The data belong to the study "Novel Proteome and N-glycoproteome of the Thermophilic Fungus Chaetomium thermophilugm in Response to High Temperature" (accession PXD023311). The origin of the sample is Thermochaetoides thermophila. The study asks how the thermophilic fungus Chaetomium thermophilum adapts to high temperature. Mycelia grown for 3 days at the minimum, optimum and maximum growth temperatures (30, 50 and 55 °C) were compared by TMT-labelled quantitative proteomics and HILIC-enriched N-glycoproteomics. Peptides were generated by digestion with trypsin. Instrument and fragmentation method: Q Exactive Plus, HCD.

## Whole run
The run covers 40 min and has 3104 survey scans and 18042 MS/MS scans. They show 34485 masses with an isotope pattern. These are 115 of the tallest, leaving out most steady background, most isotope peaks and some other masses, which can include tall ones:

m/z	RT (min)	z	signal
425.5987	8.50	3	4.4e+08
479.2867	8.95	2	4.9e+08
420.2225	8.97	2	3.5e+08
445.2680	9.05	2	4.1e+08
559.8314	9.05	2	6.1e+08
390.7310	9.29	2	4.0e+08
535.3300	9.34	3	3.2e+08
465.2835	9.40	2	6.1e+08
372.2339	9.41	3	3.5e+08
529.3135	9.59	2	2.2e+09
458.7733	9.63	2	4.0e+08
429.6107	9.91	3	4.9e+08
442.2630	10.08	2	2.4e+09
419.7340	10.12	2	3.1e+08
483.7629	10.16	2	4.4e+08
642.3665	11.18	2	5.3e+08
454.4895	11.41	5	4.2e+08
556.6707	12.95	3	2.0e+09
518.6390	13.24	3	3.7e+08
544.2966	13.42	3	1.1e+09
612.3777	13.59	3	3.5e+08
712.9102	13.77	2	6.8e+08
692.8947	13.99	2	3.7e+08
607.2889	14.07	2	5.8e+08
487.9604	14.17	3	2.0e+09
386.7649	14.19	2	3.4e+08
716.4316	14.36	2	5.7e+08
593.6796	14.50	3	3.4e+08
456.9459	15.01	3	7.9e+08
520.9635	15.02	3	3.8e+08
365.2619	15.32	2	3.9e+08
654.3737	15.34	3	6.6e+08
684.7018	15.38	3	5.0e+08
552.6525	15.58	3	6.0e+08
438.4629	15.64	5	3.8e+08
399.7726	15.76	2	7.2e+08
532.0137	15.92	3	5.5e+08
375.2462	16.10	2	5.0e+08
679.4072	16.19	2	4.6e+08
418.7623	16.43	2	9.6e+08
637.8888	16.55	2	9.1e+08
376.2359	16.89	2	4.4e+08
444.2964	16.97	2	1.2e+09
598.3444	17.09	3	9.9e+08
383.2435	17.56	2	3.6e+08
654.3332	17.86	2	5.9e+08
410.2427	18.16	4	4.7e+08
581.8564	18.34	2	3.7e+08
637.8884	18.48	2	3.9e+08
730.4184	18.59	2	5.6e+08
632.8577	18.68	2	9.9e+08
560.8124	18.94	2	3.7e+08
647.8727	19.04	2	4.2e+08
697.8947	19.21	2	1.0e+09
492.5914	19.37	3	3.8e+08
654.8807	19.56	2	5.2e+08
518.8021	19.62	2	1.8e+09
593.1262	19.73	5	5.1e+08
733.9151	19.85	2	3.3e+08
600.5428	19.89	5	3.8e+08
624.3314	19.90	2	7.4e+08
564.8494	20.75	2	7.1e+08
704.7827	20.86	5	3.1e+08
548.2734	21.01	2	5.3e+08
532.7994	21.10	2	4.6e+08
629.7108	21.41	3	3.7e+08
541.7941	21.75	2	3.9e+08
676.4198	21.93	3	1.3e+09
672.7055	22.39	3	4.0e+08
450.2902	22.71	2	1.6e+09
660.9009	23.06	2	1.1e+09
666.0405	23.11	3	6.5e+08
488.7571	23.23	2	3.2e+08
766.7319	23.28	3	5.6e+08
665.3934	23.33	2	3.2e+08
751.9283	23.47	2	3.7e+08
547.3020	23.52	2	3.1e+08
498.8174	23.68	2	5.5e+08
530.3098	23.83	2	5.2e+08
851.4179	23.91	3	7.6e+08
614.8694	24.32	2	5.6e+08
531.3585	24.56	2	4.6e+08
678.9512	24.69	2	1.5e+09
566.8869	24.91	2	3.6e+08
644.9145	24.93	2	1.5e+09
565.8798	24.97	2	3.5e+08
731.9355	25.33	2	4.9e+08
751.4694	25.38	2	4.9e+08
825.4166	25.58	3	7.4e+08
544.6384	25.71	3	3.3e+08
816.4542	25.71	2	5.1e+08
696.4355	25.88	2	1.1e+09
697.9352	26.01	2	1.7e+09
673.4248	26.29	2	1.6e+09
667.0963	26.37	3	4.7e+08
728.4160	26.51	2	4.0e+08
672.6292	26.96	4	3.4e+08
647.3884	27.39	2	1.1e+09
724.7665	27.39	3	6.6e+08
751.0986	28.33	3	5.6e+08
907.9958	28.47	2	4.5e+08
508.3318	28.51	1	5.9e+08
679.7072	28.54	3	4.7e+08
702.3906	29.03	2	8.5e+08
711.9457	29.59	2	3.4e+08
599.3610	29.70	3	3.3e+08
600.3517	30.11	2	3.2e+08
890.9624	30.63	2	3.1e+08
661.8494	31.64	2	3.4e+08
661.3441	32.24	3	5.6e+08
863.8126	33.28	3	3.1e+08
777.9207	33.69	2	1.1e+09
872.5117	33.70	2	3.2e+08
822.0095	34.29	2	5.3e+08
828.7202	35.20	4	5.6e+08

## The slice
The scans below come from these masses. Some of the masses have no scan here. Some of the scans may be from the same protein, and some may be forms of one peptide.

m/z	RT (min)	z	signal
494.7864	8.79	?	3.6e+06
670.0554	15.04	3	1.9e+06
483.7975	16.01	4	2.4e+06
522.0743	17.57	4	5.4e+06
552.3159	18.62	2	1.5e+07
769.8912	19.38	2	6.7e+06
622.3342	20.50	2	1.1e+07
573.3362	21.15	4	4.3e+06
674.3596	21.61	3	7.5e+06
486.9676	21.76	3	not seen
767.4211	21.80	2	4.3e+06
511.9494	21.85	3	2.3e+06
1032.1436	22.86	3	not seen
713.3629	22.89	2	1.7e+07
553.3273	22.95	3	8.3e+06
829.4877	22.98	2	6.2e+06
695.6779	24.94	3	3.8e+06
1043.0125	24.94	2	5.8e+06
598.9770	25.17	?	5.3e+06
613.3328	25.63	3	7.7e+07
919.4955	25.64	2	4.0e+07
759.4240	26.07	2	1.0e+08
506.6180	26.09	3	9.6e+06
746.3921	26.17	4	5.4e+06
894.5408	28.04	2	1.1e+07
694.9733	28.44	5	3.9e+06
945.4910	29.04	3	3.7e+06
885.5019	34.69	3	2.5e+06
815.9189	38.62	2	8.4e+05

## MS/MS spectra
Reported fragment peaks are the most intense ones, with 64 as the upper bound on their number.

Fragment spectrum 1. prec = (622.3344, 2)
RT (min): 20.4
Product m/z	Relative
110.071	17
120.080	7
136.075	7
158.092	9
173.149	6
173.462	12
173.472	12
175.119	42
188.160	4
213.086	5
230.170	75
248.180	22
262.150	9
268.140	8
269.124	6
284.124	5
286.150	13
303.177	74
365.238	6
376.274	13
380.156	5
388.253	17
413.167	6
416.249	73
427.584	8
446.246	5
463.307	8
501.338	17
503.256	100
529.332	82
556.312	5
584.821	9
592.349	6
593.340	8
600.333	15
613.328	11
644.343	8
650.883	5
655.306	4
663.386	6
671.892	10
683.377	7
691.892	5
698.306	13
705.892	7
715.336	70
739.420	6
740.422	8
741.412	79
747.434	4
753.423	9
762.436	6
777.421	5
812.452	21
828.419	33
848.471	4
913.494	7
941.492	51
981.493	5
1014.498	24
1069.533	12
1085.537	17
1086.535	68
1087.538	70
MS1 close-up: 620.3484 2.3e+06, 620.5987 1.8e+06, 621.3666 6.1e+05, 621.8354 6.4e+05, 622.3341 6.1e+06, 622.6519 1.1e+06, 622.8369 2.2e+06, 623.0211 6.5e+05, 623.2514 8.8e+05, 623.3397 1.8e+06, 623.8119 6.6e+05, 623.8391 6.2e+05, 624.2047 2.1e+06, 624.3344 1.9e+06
Assignments: 175.119 y1 +R | 303.177 y2 +Q | 503.256 y4 +AE | 715.336 y6 +PD | 828.419 y7 +I | 416.249 b1 +(tmt)-W | 529.332 b2 +I | 741.412 b4 +PD | 812.452 b5 +A | 941.492 b6 +E | 158.092 y1-NH3 | 286.150 y2-NH3 | 698.306 y6-NH3 | 388.253 a1 | 501.338 a2 | 913.494 a6 | 613.328 p-H2O^2 | 213.086 int. PD | 284.124 int. PDA | 413.167 int. PDAE | 230.170 intact tag
First choice: (tmt)-WIPDAEQR (99%)
Protein: Uncharacterized protein (CTHT_0003030, G0RZI0, Chaetomium thermophilum)

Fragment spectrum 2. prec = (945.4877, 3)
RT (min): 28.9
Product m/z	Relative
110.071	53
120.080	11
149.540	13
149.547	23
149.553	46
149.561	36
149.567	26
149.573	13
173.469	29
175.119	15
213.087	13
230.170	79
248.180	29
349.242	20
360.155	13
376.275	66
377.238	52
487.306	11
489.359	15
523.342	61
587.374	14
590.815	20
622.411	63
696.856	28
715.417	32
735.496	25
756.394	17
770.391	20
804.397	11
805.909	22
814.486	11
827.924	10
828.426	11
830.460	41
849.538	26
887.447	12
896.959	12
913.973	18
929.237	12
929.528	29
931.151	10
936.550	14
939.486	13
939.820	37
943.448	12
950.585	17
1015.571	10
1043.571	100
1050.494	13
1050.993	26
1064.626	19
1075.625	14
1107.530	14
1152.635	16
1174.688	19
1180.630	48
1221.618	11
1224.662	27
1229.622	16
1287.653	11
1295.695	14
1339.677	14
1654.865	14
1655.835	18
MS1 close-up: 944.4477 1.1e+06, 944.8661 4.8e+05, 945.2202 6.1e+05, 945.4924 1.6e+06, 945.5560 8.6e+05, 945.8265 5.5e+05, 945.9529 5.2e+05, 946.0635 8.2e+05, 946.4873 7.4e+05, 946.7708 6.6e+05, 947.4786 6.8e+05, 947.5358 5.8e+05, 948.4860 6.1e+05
Assignments: 376.275 y1 +K(tmt) | 523.342 y2 +F | 622.411 y3 +V | 735.496 y4 +I | 849.538 y5 +N | 950.585 y6 +T | 1064.626 y7 +N | 1224.662 y8 +C(cam) | 1295.695 y9 +A | 827.924 y12^2 +PDF | 1229.622 y19^2 | 377.238 b1 +(tmt)-F | 587.374 b3 +PI | 830.460 b5 +EN | 929.528 b6 +V | 1043.571 b7 +N | 1180.630 b8 +H | 590.815 b8^2 | 696.856 b10^2 +PD | 770.391 b11^2 +F | 805.909 b12^2 +A | 1050.494 b16^2 | 887.447 y13-H2O^2 | 349.242 a1 | 1015.571 a7 | 1152.635 a8 | 939.486 p-H2O^3 | 939.820 p-NH3^3 | 213.087 int. PD | 360.155 int. PDF | 110.071 immonium H | 120.080 immonium F | 230.170 intact tag | 828.426 y12^2 isotope | 1050.993 b16^2 isotope
First choice: (tmt)-FPIENVNHPDFAC(cam)NTNIVFK(tmt) (90%)
Protein: lytic cellulose monooxygenase (C4-dehydrogenating) (CTHT_0000930, G0RYX6, Chaetomium thermophilum)

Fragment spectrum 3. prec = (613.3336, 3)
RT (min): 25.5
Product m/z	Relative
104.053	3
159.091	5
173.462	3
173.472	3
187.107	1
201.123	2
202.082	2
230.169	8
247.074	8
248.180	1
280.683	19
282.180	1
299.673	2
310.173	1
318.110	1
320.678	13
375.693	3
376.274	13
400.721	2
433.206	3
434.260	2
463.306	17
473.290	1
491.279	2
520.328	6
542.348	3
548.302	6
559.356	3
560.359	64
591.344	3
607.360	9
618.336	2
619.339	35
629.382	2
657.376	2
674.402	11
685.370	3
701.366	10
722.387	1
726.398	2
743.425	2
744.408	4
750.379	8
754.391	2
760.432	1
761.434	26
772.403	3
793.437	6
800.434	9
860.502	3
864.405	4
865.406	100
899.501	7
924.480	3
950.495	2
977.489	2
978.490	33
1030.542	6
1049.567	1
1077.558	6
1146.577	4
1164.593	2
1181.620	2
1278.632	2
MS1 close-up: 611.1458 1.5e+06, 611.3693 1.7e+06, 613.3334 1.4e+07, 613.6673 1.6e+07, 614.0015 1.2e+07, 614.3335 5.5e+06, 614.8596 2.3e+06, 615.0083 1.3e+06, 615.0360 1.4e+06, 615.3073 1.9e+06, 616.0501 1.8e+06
Assignments: 376.274 y1 +K(tmt) | 463.306 y2 +S | 560.359 y3 +P | 280.683 y3^2 | 674.402 y4 +N | 761.434 y5 +S | 860.502 y6 +V | 434.260 b2 +(tmt)-GF | 491.279 b3 +G | 548.302 b4 +G | 619.339 b5 +A | 750.379 b6 +M | 865.406 b7 +D | 978.490 b8 +L | 1077.558 b9 +V | 1164.593 b10 +S | 1278.632 b11 +N | 542.348 y3-H2O | 657.376 y4-NH3 | 743.425 y5-H2O | 744.408 y5-NH3 | 1146.577 b10-H2O | 591.344 a5 | 722.387 a6 | 950.495 a8 | 1049.567 a9 | 187.107 int. VS | 202.082 int. SN | 247.074 int. MD | 318.110 int. AMD | 104.053 immonium M | 230.169 intact tag
First choice: (tmt)-GFGGAMDLVSNPSK(tmt) (99%)
Protein: Succinyl-CoA:3-ketoacid-coenzyme A transferase (CTHT_0017510, G0S2K1, Chaetomium thermophilum)

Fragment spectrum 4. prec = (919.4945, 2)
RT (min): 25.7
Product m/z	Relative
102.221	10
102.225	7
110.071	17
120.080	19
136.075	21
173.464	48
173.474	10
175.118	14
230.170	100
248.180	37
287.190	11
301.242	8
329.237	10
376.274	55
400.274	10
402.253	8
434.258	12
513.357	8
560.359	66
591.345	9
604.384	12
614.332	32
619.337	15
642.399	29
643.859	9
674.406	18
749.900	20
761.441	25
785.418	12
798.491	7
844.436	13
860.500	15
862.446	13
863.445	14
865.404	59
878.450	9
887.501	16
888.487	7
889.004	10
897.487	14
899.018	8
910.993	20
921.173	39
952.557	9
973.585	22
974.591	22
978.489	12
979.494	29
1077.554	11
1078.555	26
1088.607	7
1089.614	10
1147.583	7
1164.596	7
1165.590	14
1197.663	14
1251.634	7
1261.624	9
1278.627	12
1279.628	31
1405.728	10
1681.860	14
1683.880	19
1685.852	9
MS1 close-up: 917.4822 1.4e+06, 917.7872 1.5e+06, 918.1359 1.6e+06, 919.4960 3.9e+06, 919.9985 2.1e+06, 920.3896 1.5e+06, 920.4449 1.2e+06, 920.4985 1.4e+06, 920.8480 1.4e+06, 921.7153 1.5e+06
The same neutral mass as scan 3, at another charge and at about the same time. The peaks in common include that scan's b8, b9, b10, b11, y1, y3, y4 and y6.
Assignments: 376.274 y1 +K(tmt) | 560.359 y3 +PS | 674.406 y4 +N | 860.500 y6 +VS | 973.585 y7 +L | 1088.607 y8 +D | 287.190 b1 +(tmt)-G | 434.258 b2 +F | 619.337 b5 +GGA | 865.404 b7 +MD | 978.489 b8 +L | 1077.554 b9 +V | 1164.596 b10 +S | 1278.627 b11 +N | 591.345 a5 | 120.080 immonium F | 230.170 intact tag | 974.591 y7 isotope
First choice: (tmt)-GFGGAMDLVSNPSK(tmt) (99%)
Protein: Succinyl-CoA:3-ketoacid-coenzyme A transferase (CTHT_0017510, G0S2K1, Chaetomium thermophilum)

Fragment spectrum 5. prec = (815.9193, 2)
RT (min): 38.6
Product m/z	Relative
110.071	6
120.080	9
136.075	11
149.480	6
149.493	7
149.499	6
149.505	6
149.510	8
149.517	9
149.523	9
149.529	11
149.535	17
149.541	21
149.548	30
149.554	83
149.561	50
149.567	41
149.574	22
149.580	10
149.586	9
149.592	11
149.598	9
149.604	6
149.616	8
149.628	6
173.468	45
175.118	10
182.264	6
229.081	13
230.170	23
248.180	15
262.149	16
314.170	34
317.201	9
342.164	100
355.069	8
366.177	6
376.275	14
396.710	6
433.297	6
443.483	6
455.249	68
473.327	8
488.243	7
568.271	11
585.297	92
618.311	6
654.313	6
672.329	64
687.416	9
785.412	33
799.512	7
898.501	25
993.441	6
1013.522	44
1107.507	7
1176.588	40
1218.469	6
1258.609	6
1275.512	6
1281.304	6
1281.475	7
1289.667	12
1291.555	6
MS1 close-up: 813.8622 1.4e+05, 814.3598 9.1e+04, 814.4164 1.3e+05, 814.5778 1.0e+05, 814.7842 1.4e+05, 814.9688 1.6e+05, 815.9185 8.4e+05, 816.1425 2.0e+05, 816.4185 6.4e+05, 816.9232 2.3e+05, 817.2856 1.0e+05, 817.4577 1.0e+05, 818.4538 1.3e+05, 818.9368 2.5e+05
Assignments: 175.118 y1 +R | 262.149 y2 +S | 488.243 y4 +PE | 585.297 y5 +P | 672.329 y6 +S | 785.412 y7 +L | 898.501 y8 +L | 1013.522 y9 +D | 1176.588 y10 +Y | 1289.667 y11 +L | 229.081 b2 +(ac)-AD | 342.164 b3 +L | 455.249 b4 +L | 618.311 b5 +Y | 568.271 y5-NH3 | 654.313 y6-H2O | 314.170 a3 | 136.075 immonium Y
First choice: (ac)-ADLLYDLLSPPESR (99%)
Protein: Conserved oligomeric Golgi complex subunit 8 (CTHT_0003010, G0RZH8, Chaetomium thermophilum)

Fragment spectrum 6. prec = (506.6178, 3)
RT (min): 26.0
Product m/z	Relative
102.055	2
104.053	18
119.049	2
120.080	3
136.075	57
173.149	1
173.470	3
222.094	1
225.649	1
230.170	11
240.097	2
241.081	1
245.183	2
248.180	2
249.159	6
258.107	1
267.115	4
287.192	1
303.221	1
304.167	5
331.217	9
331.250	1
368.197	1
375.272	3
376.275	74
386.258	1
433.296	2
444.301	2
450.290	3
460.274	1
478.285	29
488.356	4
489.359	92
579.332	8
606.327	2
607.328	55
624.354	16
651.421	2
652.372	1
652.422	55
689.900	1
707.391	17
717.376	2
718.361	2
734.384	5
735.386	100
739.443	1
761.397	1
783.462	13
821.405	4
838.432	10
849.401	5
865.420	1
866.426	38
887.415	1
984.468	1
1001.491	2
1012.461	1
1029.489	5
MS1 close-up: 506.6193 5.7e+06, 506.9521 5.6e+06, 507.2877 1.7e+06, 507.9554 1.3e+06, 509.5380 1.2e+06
Assignments: 376.275 y1 +K(tmt) | 489.359 y2 +L | 245.183 y2^2 | 652.422 y3 +Y | 783.462 y4 +M | 331.217 b1 +(tmt)-T | 478.285 b2 +F | 607.328 b3 +E | 735.386 b4 +Q | 866.426 b5 +M | 1029.489 b6 +Y | 460.274 b2-H2O | 717.376 b4-H2O | 718.361 b4-NH3 | 849.401 b5-NH3 | 1012.461 b6-NH3 | 303.221 a1 | 450.290 a2 | 579.332 a3 | 707.391 a4 | 838.432 a5 | 1001.491 a6 | 240.097 int. EQ-H2O | 258.107 int. EQ | 102.055 immonium E | 104.053 immonium M | 120.080 immonium F | 136.075 immonium Y | 230.170 intact tag
First choice: (tmt)-TFEQMYLK(tmt) (99%)
Protein: Succinyl-CoA:3-ketoacid-coenzyme A transferase (CTHT_0017510, G0S2K1, Chaetomium thermophilum)

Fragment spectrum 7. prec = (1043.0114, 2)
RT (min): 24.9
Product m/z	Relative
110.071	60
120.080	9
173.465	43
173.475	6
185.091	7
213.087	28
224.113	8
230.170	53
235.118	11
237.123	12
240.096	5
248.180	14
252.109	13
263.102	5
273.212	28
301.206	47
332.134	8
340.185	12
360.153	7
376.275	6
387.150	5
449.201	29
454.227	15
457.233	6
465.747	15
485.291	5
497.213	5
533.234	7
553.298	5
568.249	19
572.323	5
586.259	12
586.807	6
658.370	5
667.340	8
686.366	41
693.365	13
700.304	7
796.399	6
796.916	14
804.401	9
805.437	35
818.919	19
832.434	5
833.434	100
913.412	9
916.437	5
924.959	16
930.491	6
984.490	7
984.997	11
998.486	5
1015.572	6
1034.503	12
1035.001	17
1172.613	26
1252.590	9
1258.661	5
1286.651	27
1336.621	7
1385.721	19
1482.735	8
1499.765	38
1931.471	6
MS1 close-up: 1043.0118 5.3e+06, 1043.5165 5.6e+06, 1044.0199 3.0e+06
Assignments: 237.123 y2 +FA | 449.201 y4 +PD | 586.259 y5 +H | 700.304 y6 +N | 913.412 y8 +NV | 1252.590 y11 +PIE | 301.206 b1 +(tmt)-A | 485.291 b3 +PS | 572.323 b4 +S | 686.366 b5 +N | 833.434 b6 +F | 930.491 b7 +P | 1172.613 b9 +IE | 1286.651 b10 +N | 1385.721 b11 +V | 1499.765 b12 +N | 818.919 b13^2 +H | 924.959 b15^2 +PD | 998.486 b16^2 +F | 568.249 y5-H2O | 1482.735 b12-NH3 | 916.437 b15-NH3^2 | 273.212 a1 | 658.370 a5 | 805.437 a6 | 1258.661 a10 | 1034.503 p-NH3^2 | 185.091 int. PS | 213.087 int. PD | 224.113 int. NH-CO | 235.118 int. HP | 252.109 int. NH | 263.102 int. DF | 340.185 int. PIE | 360.153 int. PDF | 454.227 int. PIEN | 497.213 int. HPDF | 533.234 int. PSSNF | 553.298 int. PIENV | 667.340 int. PIENVN | 110.071 immonium H | 120.080 immonium F | 230.170 intact tag | 1035.001 p-NH3^2 isotope
First choice: (tmt)-APSSNFPIENVNHPDFA (99%)
Protein: lytic cellulose monooxygenase (C4-dehydrogenating) (CTHT_0000930, G0RYX6, Chaetomium thermophilum)

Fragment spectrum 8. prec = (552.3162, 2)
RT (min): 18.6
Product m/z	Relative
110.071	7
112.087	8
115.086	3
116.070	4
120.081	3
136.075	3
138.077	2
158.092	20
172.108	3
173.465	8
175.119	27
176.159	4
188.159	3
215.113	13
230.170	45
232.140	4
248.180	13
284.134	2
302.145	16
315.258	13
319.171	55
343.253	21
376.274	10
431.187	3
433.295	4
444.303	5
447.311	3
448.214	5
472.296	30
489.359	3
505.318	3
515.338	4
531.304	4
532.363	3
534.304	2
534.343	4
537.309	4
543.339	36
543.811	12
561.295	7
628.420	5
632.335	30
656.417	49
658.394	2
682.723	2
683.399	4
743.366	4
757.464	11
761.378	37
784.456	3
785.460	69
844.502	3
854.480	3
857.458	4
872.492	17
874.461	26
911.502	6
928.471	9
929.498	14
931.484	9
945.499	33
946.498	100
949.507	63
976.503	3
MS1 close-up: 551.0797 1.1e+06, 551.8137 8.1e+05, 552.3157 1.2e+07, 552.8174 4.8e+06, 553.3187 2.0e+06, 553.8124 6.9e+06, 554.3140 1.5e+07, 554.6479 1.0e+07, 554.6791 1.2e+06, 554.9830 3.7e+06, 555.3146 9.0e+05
Assignments: 175.119 y1 +R | 232.140 y2 +G | 319.171 y3 +S | 448.214 y4 +E | 561.295 y5 +L | 632.335 y6 +A | 761.378 y7 +E | 343.253 b1 +(tmt)-L | 472.296 b2 +E | 543.339 b3 +A | 656.417 b4 +L | 785.460 b5 +E | 872.492 b6 +S | 158.092 y1-NH3 | 215.113 y2-NH3 | 302.145 y3-NH3 | 431.187 y4-NH3 | 743.366 y7-H2O | 854.480 b6-H2O | 911.502 b7-H2O | 315.258 a1 | 444.303 a2 | 515.338 a3 | 628.420 a4 | 757.464 a5 | 844.502 a6 | 112.087 immonium R-NH3 | 230.170 intact tag
First choice: (tmt)-LEALESGR (99%)
Protein: FAR1 domain-containing protein (CTHT_0071410, G0SFM8, Chaetomium thermophilum)

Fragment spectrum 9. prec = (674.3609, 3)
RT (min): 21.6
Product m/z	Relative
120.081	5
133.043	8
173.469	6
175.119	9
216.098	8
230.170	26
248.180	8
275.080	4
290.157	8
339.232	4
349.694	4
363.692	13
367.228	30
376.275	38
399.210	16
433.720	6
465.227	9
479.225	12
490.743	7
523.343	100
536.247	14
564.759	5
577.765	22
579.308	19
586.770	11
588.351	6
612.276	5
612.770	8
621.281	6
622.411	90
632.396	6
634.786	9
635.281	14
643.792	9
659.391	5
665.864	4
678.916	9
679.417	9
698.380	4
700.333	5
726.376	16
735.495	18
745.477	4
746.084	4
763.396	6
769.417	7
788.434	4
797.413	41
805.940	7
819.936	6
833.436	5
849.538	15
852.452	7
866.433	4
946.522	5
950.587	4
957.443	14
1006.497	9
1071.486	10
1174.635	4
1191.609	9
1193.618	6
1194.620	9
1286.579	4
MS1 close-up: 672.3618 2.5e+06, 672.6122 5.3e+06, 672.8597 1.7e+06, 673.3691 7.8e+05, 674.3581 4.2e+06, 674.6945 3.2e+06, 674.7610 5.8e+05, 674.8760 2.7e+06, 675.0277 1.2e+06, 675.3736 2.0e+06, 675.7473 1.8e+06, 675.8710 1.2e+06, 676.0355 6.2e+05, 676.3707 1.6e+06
Compared with scan 2, this peptide measures about 813.38 Da lighter. Recurring here: that scan's y1, y2, y3, y4, y5 and y6. Moved by the same mass, divided by the ion's charge: that scan's b10^2 to 290.157 (b3^2 here), b11^2 to 363.692 (b4^2 here), b12^2 to 399.210 (b5^2 here), b16^2 to 643.792 (b9^2 here).
Assignments: 376.275 y1 +K(tmt) | 523.343 y2 +F | 622.411 y3 +V | 735.495 y4 +I | 849.538 y5 +N | 950.587 y6 +T | 367.228 b1 +(tmt)-H | 579.308 b3 +PD | 290.157 b3^2 | 726.376 b4 +F | 363.692 b4^2 | 797.413 b5 +A | 399.210 b5^2 | 957.443 b6 +C(cam) | 479.225 b6^2 | 1071.486 b7 +N | 536.247 b7^2 | 586.770 b8^2 +T | 1286.579 b9 +N | 643.792 b9^2 | 700.333 b10^2 +I | 577.765 b8-H2O^2 | 634.786 b9-H2O^2 | 635.281 b9-NH3^2 | 339.232 a1 | 698.380 a4 | 769.417 a5 | 216.098 int. NT | 275.080 int. C(cam)N | 120.081 immonium F | 133.043 immonium C(cam) | 230.170 intact tag
First choice: (tmt)-HPDFAC(cam)NTNIVFK(tmt) (99%)
Protein: lytic cellulose monooxygenase (C4-dehydrogenating) (CTHT_0000930, G0RYX6, Chaetomium thermophilum)

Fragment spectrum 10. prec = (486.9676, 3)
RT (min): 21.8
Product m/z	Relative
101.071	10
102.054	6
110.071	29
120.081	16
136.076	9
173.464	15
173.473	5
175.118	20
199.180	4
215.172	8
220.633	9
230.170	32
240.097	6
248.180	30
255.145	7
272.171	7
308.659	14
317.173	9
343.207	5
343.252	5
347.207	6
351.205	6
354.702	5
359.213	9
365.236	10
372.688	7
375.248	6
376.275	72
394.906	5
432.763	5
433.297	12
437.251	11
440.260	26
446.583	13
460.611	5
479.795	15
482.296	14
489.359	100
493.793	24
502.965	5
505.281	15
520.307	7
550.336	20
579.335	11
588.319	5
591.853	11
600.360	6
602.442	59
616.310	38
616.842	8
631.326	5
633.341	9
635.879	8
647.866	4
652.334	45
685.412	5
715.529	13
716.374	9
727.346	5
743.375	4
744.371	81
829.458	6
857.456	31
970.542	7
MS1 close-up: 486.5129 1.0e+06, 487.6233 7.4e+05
Assignments: 376.275 y1 +K(tmt) | 489.359 y2 +L | 602.442 y3 +L | 715.529 y4 +L | 359.213 b1 +(tmt)-E | 616.310 b3 +EQ | 744.371 b4 +Q | 857.456 b5 +L | 970.542 b6 +L | 727.346 b4-NH3 | 588.319 a3 | 716.374 a4 | 829.458 a5 | 101.071 immonium Q | 102.054 immonium E | 230.170 intact tag
First choice: (tmt)-EEQQLLLK(tmt) (95%)
Protein: Uncharacterized protein (CTHT_0003030, G0RZI0, Chaetomium thermophilum)

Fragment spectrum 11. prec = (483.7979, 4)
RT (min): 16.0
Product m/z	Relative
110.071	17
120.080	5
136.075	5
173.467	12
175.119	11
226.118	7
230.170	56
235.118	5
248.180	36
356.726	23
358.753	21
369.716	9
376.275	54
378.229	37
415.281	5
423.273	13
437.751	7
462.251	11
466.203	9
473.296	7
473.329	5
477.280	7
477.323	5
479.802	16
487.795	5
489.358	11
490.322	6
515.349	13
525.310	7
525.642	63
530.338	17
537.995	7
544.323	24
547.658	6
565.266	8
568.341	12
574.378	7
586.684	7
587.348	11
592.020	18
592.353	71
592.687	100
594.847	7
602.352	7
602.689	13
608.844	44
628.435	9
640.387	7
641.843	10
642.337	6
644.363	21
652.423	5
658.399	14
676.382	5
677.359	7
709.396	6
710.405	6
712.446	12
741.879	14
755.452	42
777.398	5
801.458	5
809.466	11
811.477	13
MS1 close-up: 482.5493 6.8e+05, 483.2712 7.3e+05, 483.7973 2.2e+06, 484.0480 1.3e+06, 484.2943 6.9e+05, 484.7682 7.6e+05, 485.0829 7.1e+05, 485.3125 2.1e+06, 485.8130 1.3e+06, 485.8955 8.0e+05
Assignments: 376.275 y1 +K(tmt) | 358.753 y4^2 +ALR | 423.273 y5^2 +E | 487.795 y6^2 +E | 415.281 b3^2 +(tmt)-EK(tmt)L | 479.802 b4^2 +E | 544.323 b5^2 +E | 608.844 b6^2 +E | 644.363 b7^2 +A | 515.349 y2-NH3 | 628.435 y3-NH3 | 230.170 intact tag
First choice: (tmt)-EK(tmt)LEEEALRK(tmt) (99%)
Protein: Uncharacterized protein (CTHT_0003030, G0RZI0, Chaetomium thermophilum)

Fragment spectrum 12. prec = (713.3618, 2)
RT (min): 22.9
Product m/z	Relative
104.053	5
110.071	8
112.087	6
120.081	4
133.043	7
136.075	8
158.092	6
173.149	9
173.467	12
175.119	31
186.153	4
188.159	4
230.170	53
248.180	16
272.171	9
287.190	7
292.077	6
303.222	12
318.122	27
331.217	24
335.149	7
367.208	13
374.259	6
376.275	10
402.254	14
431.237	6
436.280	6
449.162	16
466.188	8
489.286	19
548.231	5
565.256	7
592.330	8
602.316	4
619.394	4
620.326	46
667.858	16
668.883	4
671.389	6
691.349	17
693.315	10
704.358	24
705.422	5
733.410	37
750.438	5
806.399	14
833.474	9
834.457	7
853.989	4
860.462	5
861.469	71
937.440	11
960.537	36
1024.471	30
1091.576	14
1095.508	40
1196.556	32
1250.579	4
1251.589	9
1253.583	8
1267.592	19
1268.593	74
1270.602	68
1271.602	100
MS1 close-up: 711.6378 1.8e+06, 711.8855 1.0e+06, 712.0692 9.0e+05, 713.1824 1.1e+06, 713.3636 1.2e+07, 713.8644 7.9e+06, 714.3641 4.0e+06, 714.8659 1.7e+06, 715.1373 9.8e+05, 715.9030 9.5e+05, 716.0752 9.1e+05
Assignments: 175.119 y1 +R | 335.149 y2 +C(cam) | 466.188 y3 +M | 565.256 y4 +V | 693.315 y5 +Q | 806.399 y6 +L | 937.440 y7 +M | 1024.471 y8 +S | 1095.508 y9 +A | 331.217 b1 +(tmt)-T | 402.254 b2 +A | 489.286 b3 +S | 620.326 b4 +M | 733.410 b5 +L | 861.469 b6 +Q | 960.537 b7 +V | 1091.576 b8 +M | 158.092 y1-NH3 | 318.122 y2-NH3 | 449.162 y3-NH3 | 548.231 y4-NH3 | 602.316 b4-H2O | 303.222 a1 | 374.259 a2 | 592.330 a4 | 833.474 a6 | 704.358 p-H2O^2 | 292.077 int. MC(cam) | 104.053 immonium M | 112.087 immonium R-NH3 | 133.043 immonium C(cam) | 230.170 intact tag
First choice: (tmt)-TASMLQVMC(cam)R (99%)
Protein: Mitochondrial-processing peptidase subunit alpha (CTHT_0026780, G0S6M9, Chaetomium thermophilum)

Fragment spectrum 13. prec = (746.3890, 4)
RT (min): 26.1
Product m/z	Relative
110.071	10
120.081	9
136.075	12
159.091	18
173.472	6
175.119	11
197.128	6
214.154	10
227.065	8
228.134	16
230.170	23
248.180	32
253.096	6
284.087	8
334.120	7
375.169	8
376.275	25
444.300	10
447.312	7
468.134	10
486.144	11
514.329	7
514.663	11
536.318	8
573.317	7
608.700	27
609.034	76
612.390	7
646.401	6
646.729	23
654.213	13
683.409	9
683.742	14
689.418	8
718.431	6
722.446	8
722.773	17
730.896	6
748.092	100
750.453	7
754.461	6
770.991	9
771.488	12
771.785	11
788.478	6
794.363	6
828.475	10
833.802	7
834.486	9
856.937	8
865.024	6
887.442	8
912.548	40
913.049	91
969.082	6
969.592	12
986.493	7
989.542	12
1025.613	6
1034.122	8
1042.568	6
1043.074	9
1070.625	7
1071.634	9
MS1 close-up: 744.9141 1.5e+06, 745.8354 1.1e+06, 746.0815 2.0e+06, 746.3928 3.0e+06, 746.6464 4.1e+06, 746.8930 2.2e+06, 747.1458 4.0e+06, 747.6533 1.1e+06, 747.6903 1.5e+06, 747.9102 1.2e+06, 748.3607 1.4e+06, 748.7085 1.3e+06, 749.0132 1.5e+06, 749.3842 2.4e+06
Assignments: nothing assigned
First choice: not identified

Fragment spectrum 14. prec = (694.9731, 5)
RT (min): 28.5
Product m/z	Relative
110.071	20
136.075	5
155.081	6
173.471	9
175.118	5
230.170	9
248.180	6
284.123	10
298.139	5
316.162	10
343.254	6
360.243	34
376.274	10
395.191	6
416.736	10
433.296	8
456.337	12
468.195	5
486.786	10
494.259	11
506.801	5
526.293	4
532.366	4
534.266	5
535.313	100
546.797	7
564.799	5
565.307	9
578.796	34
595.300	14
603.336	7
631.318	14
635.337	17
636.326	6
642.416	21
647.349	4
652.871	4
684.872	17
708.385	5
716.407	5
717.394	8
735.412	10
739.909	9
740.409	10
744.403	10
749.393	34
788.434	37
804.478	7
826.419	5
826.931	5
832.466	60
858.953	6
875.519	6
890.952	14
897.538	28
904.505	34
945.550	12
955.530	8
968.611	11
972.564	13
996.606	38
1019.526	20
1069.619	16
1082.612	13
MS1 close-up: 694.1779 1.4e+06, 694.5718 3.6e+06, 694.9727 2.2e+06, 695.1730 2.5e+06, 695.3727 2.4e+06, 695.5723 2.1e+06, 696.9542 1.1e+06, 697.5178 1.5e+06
Assignments: 175.118 y1 +R | 565.307 y4 +YVQ | 735.412 y6 +GI | 832.466 y7 +P | 416.736 y7^2 | 945.550 y8 +L | 1082.612 y9 +H | 739.909 y13^2 | 788.434 y14^2 +P | 1019.526 b7 | 578.796 b8^2 +H | 635.337 b9^2 +I | 684.872 b10^2 +V | 749.393 b11^2 +E | 890.952 b14^2 +PGE | 955.530 b7-CH4SO | 284.123 int. EPG | 298.139 int. PEA | 395.191 int. PPEA | 494.259 int. PGEIP | 534.266 int. PEAVH | 631.318 int. PPEAVH | 647.349 int. PEAVHL | 110.071 immonium H | 136.075 immonium Y | 230.170 intact tag | 740.409 y13^2 isotope
First choice: (tmt)-M(ox)TIVEAEHIVEPGEIPPEAVHLPGIYVQR as its M+2 isotope (99%)
Protein: Succinyl-CoA:3-ketoacid-coenzyme A transferase (CTHT_0017510, G0S2K1, Chaetomium thermophilum)

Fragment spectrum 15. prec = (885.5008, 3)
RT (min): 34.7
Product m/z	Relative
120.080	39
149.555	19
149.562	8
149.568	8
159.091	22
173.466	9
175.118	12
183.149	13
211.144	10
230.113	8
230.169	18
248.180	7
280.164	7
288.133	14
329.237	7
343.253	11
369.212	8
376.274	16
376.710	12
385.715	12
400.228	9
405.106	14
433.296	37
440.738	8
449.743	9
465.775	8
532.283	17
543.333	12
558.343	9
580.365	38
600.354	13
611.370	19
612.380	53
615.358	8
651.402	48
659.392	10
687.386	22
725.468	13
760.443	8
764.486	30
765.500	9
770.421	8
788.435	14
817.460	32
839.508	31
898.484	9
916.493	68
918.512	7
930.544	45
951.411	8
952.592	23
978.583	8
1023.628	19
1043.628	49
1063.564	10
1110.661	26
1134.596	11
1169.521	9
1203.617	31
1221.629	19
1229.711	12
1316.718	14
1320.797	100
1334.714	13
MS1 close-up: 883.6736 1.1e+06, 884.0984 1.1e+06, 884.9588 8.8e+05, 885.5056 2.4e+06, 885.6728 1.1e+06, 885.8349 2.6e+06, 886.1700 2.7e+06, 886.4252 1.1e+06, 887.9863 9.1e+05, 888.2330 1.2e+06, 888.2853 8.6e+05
Assignments: 175.118 y1 +R | 612.380 y6 | 725.468 y7 +L | 839.508 y8 +N | 952.592 y9 +I | 1023.628 y10 +A | 1110.661 y11 +S | 1320.797 y13 +PL | 329.237 b1 +(tmt)-V | 543.333 b3 +DV | 600.354 b4 +G | 687.386 b5 +S | 788.435 b6 +T | 916.493 b7 +Q | 1063.564 b8 +F | 1134.596 b9 +A | 1221.629 b10 +S | 1334.714 b11 +L | 770.421 b6-H2O | 898.484 b7-H2O | 1203.617 b10-H2O | 659.392 a5 | 760.443 a6 | 183.149 int. LP-CO | 211.144 int. LP | 230.113 int. TQ | 369.212 int. ASLP | 120.080 immonium F | 230.169 intact tag
First choice: (tmt)-VDVGSTQFASLPLSAINLPGGILR (90%)
Protein: Putative exosome complex protein (CTHT_0045080, G0S9A0, Chaetomium thermophilum)

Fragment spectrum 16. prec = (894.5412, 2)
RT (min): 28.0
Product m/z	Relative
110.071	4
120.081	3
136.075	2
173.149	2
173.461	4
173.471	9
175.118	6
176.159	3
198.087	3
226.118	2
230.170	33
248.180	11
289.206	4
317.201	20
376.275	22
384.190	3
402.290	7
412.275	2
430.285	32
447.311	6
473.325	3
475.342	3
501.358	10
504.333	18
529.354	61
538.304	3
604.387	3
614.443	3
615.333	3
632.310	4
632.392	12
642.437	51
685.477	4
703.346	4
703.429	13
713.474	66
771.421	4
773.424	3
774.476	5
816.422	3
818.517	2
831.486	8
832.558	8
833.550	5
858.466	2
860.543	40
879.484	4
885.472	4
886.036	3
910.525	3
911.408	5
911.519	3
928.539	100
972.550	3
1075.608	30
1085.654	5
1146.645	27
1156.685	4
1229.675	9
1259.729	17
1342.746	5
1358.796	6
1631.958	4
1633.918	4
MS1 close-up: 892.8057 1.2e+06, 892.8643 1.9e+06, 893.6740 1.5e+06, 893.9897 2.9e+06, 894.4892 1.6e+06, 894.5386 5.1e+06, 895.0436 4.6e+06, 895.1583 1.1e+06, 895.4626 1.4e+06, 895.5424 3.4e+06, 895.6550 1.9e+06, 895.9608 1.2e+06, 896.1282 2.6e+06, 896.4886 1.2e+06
Assignments: nothing assigned
First choice: none found

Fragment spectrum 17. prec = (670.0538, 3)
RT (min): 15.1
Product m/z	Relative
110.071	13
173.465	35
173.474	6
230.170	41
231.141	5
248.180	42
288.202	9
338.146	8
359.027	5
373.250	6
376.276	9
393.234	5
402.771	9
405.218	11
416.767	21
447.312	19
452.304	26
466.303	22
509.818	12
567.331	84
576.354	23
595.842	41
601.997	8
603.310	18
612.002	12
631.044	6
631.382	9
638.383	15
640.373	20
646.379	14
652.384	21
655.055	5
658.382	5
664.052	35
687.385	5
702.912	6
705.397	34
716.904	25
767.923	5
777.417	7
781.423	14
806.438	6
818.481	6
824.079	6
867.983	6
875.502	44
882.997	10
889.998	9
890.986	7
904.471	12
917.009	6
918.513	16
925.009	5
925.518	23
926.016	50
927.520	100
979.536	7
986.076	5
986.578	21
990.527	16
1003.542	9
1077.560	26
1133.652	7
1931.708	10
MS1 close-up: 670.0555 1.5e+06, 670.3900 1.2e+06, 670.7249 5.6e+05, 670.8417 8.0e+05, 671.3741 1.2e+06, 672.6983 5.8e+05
Assignments: 447.312 y2 +K(tmt)A | 576.354 y3 +E | 705.397 y4 +E | 818.481 y5 +L | 875.502 y6 +G | 990.527 y7 +D | 1077.560 y8 +S | 373.250 b3^2 +(tmt)-K(tmt)GT | 416.767 b4^2 +S | 466.303 b5^2 +V | 509.818 b6^2 +S | 1133.652 b7 +D | 567.331 b7^2 | 595.842 b8^2 +G | 652.384 b9^2 +L | 716.904 b10^2 +E | 781.423 b11^2 +E | 687.385 y4-H2O | 664.052 p-H2O^3 | 230.170 intact tag
First choice: (tmt)-K(tmt)GTSVSDGLEEK(tmt)A (99%)
Protein: Uncharacterized protein (CTHT_0005100, G0RY20, Chaetomium thermophilum)

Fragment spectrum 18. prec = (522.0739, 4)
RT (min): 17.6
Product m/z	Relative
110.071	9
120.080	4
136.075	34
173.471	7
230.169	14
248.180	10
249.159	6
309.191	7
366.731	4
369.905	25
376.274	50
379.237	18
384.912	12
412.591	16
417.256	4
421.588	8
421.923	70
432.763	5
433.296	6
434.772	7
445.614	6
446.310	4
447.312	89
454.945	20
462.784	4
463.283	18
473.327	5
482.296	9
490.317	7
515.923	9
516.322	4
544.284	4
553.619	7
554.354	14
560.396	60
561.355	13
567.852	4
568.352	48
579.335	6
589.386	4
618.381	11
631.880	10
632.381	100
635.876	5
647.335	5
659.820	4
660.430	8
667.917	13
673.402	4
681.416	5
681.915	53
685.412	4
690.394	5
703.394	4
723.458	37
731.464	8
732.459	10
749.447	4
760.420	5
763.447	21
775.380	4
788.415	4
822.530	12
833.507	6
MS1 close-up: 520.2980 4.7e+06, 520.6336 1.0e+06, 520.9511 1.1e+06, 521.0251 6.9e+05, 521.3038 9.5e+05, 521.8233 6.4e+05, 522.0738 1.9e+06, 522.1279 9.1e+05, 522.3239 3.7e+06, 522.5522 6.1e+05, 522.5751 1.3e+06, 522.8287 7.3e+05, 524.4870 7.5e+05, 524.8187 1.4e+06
Assignments: 376.274 y1 +K(tmt) | 447.312 y2 +A | 560.396 y3 +L | 723.458 y4 +Y | 822.530 y5 +V | 434.772 b3^2 +(tmt)-SH(cam)K(tmt) | 463.283 b4^2 +G | 309.191 b4^3 | 568.352 b6^2 +PI | 379.237 b6^3 | 632.381 b7^2 +Q | 421.923 b7^3 | 681.915 b8^2 +V | 454.945 b8^3 | 763.447 b9^2 +Y | 673.402 b8-NH3^2 | 110.071 immonium H | 136.075 immonium Y | 230.169 intact tag
First choice: (tmt)-SH(cam)K(tmt)GPIQVYLAK(tmt) (75%)
Protein: lytic cellulose monooxygenase (C4-dehydrogenating) (CTHT_0000930, G0RYX6, Chaetomium thermophilum), if the peptide is right

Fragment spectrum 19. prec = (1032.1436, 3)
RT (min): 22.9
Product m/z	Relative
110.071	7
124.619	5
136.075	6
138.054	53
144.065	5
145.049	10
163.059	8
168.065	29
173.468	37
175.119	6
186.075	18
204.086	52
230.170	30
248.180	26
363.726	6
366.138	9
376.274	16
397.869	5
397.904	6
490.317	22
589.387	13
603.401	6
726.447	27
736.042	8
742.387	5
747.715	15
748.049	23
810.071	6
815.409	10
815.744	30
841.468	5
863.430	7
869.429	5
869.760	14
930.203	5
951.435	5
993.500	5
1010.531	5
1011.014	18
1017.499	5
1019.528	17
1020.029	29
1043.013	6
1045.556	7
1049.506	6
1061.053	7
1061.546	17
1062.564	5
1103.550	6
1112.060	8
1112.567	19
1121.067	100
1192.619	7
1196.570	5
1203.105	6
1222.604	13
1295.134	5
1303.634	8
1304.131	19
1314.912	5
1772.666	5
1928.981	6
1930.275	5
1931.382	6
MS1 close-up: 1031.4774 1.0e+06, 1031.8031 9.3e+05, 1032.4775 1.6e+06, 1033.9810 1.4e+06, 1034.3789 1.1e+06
Assignments: 376.274 y1 +K(tmt) | 490.317 y2 +N | 589.387 y3 +V | 726.447 y4 +H | 363.726 y4^2 | 841.468 y5 +D | 1045.556 y7 +GF | 1192.619 y8 +F | 993.500 b7 | 138.054 ox HexNAc fragment | 144.065 ox HexNAc fragment | 168.065 ox HexNAc-2H2O | 186.075 ox HexNAc-H2O | 204.086 ox HexNAc | 366.138 ox HexHexNAc | 747.715 Y1^3 | 815.409 Y2^3 | 869.429 Y3^3 | 1019.528 Y0^2 | 1121.067 Y1^2 | 1222.604 Y2^2 | 1303.634 Y3^2 | 110.071 immonium H | 230.170 intact tag | 748.049 Y1^3 isotope | 815.744 Y2^3 isotope | 869.760 Y3^3 isotope | 1020.029 Y0^2 isotope | 1304.131 Y3^2 isotope
First choice: (tmt)-N(HexNAc2Hex4)GTSAWFGFDHVNK(tmt) as its M+2 isotope (90%)
Protein: Uncharacterized protein (CTHT_0066560, G0SGJ6, Chaetomium thermophilum)

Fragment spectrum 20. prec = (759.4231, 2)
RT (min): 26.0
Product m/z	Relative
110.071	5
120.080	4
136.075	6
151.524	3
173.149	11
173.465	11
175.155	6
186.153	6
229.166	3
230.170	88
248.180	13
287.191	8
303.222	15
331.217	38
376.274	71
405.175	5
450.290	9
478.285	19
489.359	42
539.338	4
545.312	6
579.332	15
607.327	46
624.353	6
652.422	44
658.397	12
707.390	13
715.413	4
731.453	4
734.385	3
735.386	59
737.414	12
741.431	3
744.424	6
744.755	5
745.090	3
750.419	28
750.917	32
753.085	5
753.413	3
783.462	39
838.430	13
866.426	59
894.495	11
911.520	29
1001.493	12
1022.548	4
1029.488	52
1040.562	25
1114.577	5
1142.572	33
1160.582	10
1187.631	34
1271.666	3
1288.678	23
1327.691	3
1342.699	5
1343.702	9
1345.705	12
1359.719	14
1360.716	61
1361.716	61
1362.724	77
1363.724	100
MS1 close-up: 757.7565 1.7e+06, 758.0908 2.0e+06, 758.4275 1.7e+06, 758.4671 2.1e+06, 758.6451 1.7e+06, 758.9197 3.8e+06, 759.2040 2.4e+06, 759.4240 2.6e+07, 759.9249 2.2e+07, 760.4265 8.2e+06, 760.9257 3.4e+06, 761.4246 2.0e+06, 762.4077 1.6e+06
The same neutral mass as scan 6, in a different charge state and at about the same time. Shared peaks include scan 6's b3, b4, b5, b6, y1, y2, y3 and y4.
Assignments: 376.274 y1 +K(tmt) | 489.359 y2 +L | 652.422 y3 +Y | 783.462 y4 +M | 911.520 y5 +Q | 1040.562 y6 +E | 1187.631 y7 +F | 331.217 b1 +(tmt)-T | 478.285 b2 +F | 607.327 b3 +E | 735.386 b4 +Q | 866.426 b5 +M | 1029.488 b6 +Y | 1142.572 b7 +L | 894.495 y5-NH3 | 1022.548 y6-H2O | 303.222 a1 | 450.290 a2 | 579.332 a3 | 707.390 a4 | 838.430 a5 | 1001.493 a6 | 1114.577 a7 | 750.419 p-H2O^2 | 750.917 p-NH3^2 | 405.175 int. FEQ | 120.080 immonium F | 136.075 immonium Y | 230.170 intact tag
First choice: (tmt)-TFEQMYLK(tmt) (99%)
Protein: Succinyl-CoA:3-ketoacid-coenzyme A transferase (CTHT_0017510, G0S2K1, Chaetomium thermophilum)

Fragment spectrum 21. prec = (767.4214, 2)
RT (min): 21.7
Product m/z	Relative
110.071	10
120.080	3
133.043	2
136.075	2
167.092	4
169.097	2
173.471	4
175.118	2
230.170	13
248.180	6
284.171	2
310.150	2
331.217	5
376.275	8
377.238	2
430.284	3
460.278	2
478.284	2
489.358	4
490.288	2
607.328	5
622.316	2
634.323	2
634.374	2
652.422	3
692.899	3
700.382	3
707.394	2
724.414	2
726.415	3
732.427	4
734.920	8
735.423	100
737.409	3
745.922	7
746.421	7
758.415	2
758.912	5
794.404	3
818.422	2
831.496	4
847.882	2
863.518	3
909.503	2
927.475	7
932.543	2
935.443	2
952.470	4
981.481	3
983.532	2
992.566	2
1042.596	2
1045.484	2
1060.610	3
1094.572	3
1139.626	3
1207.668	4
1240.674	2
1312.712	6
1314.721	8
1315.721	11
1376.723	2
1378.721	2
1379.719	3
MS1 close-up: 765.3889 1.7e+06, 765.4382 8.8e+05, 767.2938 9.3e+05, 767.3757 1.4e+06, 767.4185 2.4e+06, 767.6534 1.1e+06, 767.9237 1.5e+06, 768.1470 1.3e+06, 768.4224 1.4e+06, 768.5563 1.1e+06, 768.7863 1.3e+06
Against scan 20, this peptide measures about 16.00 Da heavier. Recurring here: scan 20's b1, b2, b3, y1, y2 and y3. Moved by the same mass: that scan's b6 to 1045.484.
Assignments: 376.275 y1 +K(tmt) | 489.358 y2 +L | 652.422 y3 +Y | 331.217 b1 +(tmt)-T | 478.284 b2 +F | 607.328 b3 +E | 1045.484 b6 +QM(ox)Y | 863.518 y5-CH4SO | 1139.626 y7-CH4SO | 460.278 b2-H2O | 818.422 b5-CH4SO | 981.481 b6-CH4SO | 1094.572 b7-CH4SO | 735.423 p-CH4SO^2 | 758.415 p-H2O^2 | 758.912 p-NH3^2 | 120.080 immonium F | 136.075 immonium Y | 230.170 intact tag
First choice: (tmt)-TFEQM(ox)YLK(tmt) (90%)
Protein: Succinyl-CoA:3-ketoacid-coenzyme A transferase (CTHT_0017510, G0S2K1, Chaetomium thermophilum)

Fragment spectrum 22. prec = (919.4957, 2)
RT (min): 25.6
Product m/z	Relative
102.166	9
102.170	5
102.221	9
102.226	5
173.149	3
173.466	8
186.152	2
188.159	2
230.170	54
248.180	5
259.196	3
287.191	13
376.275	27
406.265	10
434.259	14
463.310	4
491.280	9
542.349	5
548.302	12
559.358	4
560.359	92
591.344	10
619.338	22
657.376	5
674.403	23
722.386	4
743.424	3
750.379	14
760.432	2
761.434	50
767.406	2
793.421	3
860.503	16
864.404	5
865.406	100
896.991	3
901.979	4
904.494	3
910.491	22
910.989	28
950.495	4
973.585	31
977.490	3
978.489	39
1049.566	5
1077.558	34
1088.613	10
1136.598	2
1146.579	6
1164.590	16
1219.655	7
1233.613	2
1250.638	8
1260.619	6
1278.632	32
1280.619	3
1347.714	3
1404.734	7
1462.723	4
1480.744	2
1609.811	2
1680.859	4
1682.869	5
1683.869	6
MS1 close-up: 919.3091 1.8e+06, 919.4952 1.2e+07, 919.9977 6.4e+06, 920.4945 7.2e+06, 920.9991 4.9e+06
Same neutral mass as scan 3, in a different charge state and at about the same time. The peaks in common include that scan's b10, b11, y1, y2, y3, y4, y5 and y6.
Assignments: 376.275 y1 +K(tmt) | 463.310 y2 +S | 560.359 y3 +P | 674.403 y4 +N | 761.434 y5 +S | 860.503 y6 +V | 973.585 y7 +L | 1088.613 y8 +D | 1219.655 y9 +M | 1347.714 y11 +GA | 1404.734 y12 +G | 287.191 b1 +(tmt)-G | 434.259 b2 +F | 491.280 b3 +G | 548.302 b4 +G | 619.338 b5 +A | 750.379 b6 +M | 865.406 b7 +D | 978.489 b8 +L | 1077.558 b9 +V | 1164.590 b10 +S | 1278.632 b11 +N | 1462.723 b13 +PS | 542.349 y3-H2O | 657.376 y4-NH3 | 743.424 y5-H2O | 767.406 y13-H2O^2 | 1146.579 b10-H2O | 1260.619 b11-H2O | 259.196 a1 | 406.265 a2 | 591.344 a5 | 722.386 a6 | 950.495 a8 | 1049.566 a9 | 1136.598 a10 | 1250.638 a11 | 910.491 p-H2O^2 | 910.989 p-NH3^2 | 230.170 intact tag
First choice: (tmt)-GFGGAMDLVSNPSK(tmt) (99%)
Protein: Succinyl-CoA:3-ketoacid-coenzyme A transferase (CTHT_0017510, G0S2K1, Chaetomium thermophilum)

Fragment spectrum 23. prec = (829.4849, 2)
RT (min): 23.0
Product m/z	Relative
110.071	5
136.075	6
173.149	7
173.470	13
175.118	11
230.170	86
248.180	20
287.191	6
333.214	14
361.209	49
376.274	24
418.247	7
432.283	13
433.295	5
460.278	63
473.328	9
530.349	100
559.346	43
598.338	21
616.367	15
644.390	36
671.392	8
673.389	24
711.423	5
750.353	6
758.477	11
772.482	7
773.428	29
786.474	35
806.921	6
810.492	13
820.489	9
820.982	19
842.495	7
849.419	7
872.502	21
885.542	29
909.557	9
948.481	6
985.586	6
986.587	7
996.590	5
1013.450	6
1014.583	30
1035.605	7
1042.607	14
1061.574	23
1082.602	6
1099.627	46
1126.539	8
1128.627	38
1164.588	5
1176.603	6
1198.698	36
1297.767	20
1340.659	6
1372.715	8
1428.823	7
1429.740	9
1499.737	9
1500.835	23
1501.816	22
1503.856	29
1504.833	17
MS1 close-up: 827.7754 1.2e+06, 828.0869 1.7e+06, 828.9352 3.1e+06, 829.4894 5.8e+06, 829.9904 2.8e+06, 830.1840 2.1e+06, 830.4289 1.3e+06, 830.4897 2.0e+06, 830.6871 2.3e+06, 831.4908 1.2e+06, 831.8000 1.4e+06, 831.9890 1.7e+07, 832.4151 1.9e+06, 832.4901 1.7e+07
Assignments: 376.274 y1 +K(tmt) | 433.295 y2 +G | 530.349 y3 +P | 644.390 y4 +N | 773.428 y5 +E | 872.502 y6 +V | 985.586 y7 +L | 1042.607 y8 +G | 1099.627 y9 +G | 1198.698 y10 +V | 1297.767 y11 +V | 361.209 b1 +(tmt)-M | 460.278 b2 +V | 559.346 b3 +V | 616.367 b4 +G | 673.389 b5 +G | 786.474 b6 +L | 885.542 b7 +V | 1014.583 b8 +E | 1128.627 b9 +N | 1082.602 y9-NH3 | 333.214 a1 | 432.283 a2 | 758.477 a6 | 986.587 a8 | 820.489 p-H2O^2 | 820.982 p-NH3^2 | 230.170 intact tag
First choice: (tmt)-MVVGGLVENPGK(tmt) (99%)
Protein: Mitochondrial-processing peptidase subunit alpha (CTHT_0026780, G0S6M9, Chaetomium thermophilum)

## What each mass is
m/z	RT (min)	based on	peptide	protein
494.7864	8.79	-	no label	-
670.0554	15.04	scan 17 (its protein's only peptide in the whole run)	(tmt)-K(tmt)GTSVSDGLEEK(tmt)A	Uncharacterized protein (G0RY20) (rests on one peptide)
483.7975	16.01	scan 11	(tmt)-EK(tmt)LEEEALRK(tmt)	Uncharacterized protein (G0RZI0)
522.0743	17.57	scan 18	(tmt)-SH(cam)K(tmt)GPIQVYLAK(tmt) (uncertain)	lytic cellulose monooxygenase (C4-dehydrogenating) (G0RYX6), if the peptide is right
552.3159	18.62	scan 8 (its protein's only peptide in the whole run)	(tmt)-LEALESGR	FAR1 domain-containing protein (G0SFM8) (rests on one peptide)
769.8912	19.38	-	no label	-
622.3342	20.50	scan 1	(tmt)-WIPDAEQR	Uncharacterized protein (G0RZI0)
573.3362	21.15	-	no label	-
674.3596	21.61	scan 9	(tmt)-HPDFAC(cam)NTNIVFK(tmt)	lytic cellulose monooxygenase (C4-dehydrogenating) (G0RYX6)
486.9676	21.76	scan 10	(tmt)-EEQQLLLK(tmt)	Uncharacterized protein (G0RZI0)
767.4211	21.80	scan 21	(tmt)-TFEQM(ox)YLK(tmt)	Succinyl-CoA:3-ketoacid-coenzyme A transferase (G0S2K1)
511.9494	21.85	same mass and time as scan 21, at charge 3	(tmt)-TFEQM(ox)YLK(tmt)	Succinyl-CoA:3-ketoacid-coenzyme A transferase (G0S2K1)
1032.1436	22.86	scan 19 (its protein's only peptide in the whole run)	(tmt)-N(HexNAc2Hex4)GTSAWFGFDHVNK(tmt) as its M+2 isotope	Uncharacterized protein (G0SGJ6) (rests on one peptide)
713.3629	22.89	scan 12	(tmt)-TASMLQVMC(cam)R	Mitochondrial-processing peptidase subunit alpha (G0S6M9)
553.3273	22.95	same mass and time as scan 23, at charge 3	(tmt)-MVVGGLVENPGK(tmt)	Mitochondrial-processing peptidase subunit alpha (G0S6M9)
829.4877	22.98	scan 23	(tmt)-MVVGGLVENPGK(tmt)	Mitochondrial-processing peptidase subunit alpha (G0S6M9)
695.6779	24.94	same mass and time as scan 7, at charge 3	(tmt)-APSSNFPIENVNHPDFA	lytic cellulose monooxygenase (C4-dehydrogenating) (G0RYX6)
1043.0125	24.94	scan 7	(tmt)-APSSNFPIENVNHPDFA	lytic cellulose monooxygenase (C4-dehydrogenating) (G0RYX6)
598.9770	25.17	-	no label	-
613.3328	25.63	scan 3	(tmt)-GFGGAMDLVSNPSK(tmt)	Succinyl-CoA:3-ketoacid-coenzyme A transferase (G0S2K1)
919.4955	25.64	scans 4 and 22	(tmt)-GFGGAMDLVSNPSK(tmt)	Succinyl-CoA:3-ketoacid-coenzyme A transferase (G0S2K1)
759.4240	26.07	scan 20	(tmt)-TFEQMYLK(tmt)	Succinyl-CoA:3-ketoacid-coenzyme A transferase (G0S2K1)
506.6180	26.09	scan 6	(tmt)-TFEQMYLK(tmt)	Succinyl-CoA:3-ketoacid-coenzyme A transferase (G0S2K1)
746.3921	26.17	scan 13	no label	-
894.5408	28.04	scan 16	no label	-
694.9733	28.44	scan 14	(tmt)-M(ox)TIVEAEHIVEPGEIPPEAVHLPGIYVQR as its M+2 isotope	Succinyl-CoA:3-ketoacid-coenzyme A transferase (G0S2K1)
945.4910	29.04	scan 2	(tmt)-FPIENVNHPDFAC(cam)NTNIVFK(tmt)	lytic cellulose monooxygenase (C4-dehydrogenating) (G0RYX6)
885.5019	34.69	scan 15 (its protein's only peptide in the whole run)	(tmt)-VDVGSTQFASLPLSAINLPGGILR	Putative exosome complex protein (G0S9A0) (rests on one peptide)
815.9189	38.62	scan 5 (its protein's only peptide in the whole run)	(ac)-ADLLYDLLSPPESR	Conserved oligomeric Golgi complex subunit 8 (G0RZH8) (rests on one peptide)

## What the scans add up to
- Scans 1, 10 and 11: 3 peptides of Uncharacterized protein (CTHT_0003030, G0RZI0, Chaetomium thermophilum). These scans cover residues 292-301, 334-341 and 655-662 of its 742 residues.
- Scans 2, 7 and 9: 3 peptides of lytic cellulose monooxygenase (C4-dehydrogenating) (CTHT_0000930, G0RYX6, Chaetomium thermophilum). These scans cover residues 37-61 of its 309 residues. Scan 18 may belong here too.
- Scans 3, 4, 6, 14, 20, 21 and 22: 3 peptides of Succinyl-CoA:3-ketoacid-coenzyme A transferase (CTHT_0017510, G0S2K1, Chaetomium thermophilum). These scans cover residues 121-128, 240-268 and 428-441 of its 523 residues.
- Scans 12 and 23: 2 peptides of Mitochondrial-processing peptidase subunit alpha (CTHT_0026780, G0S6M9, Chaetomium thermophilum). These scans cover residues 431-440 and 518-529 of its 568 residues.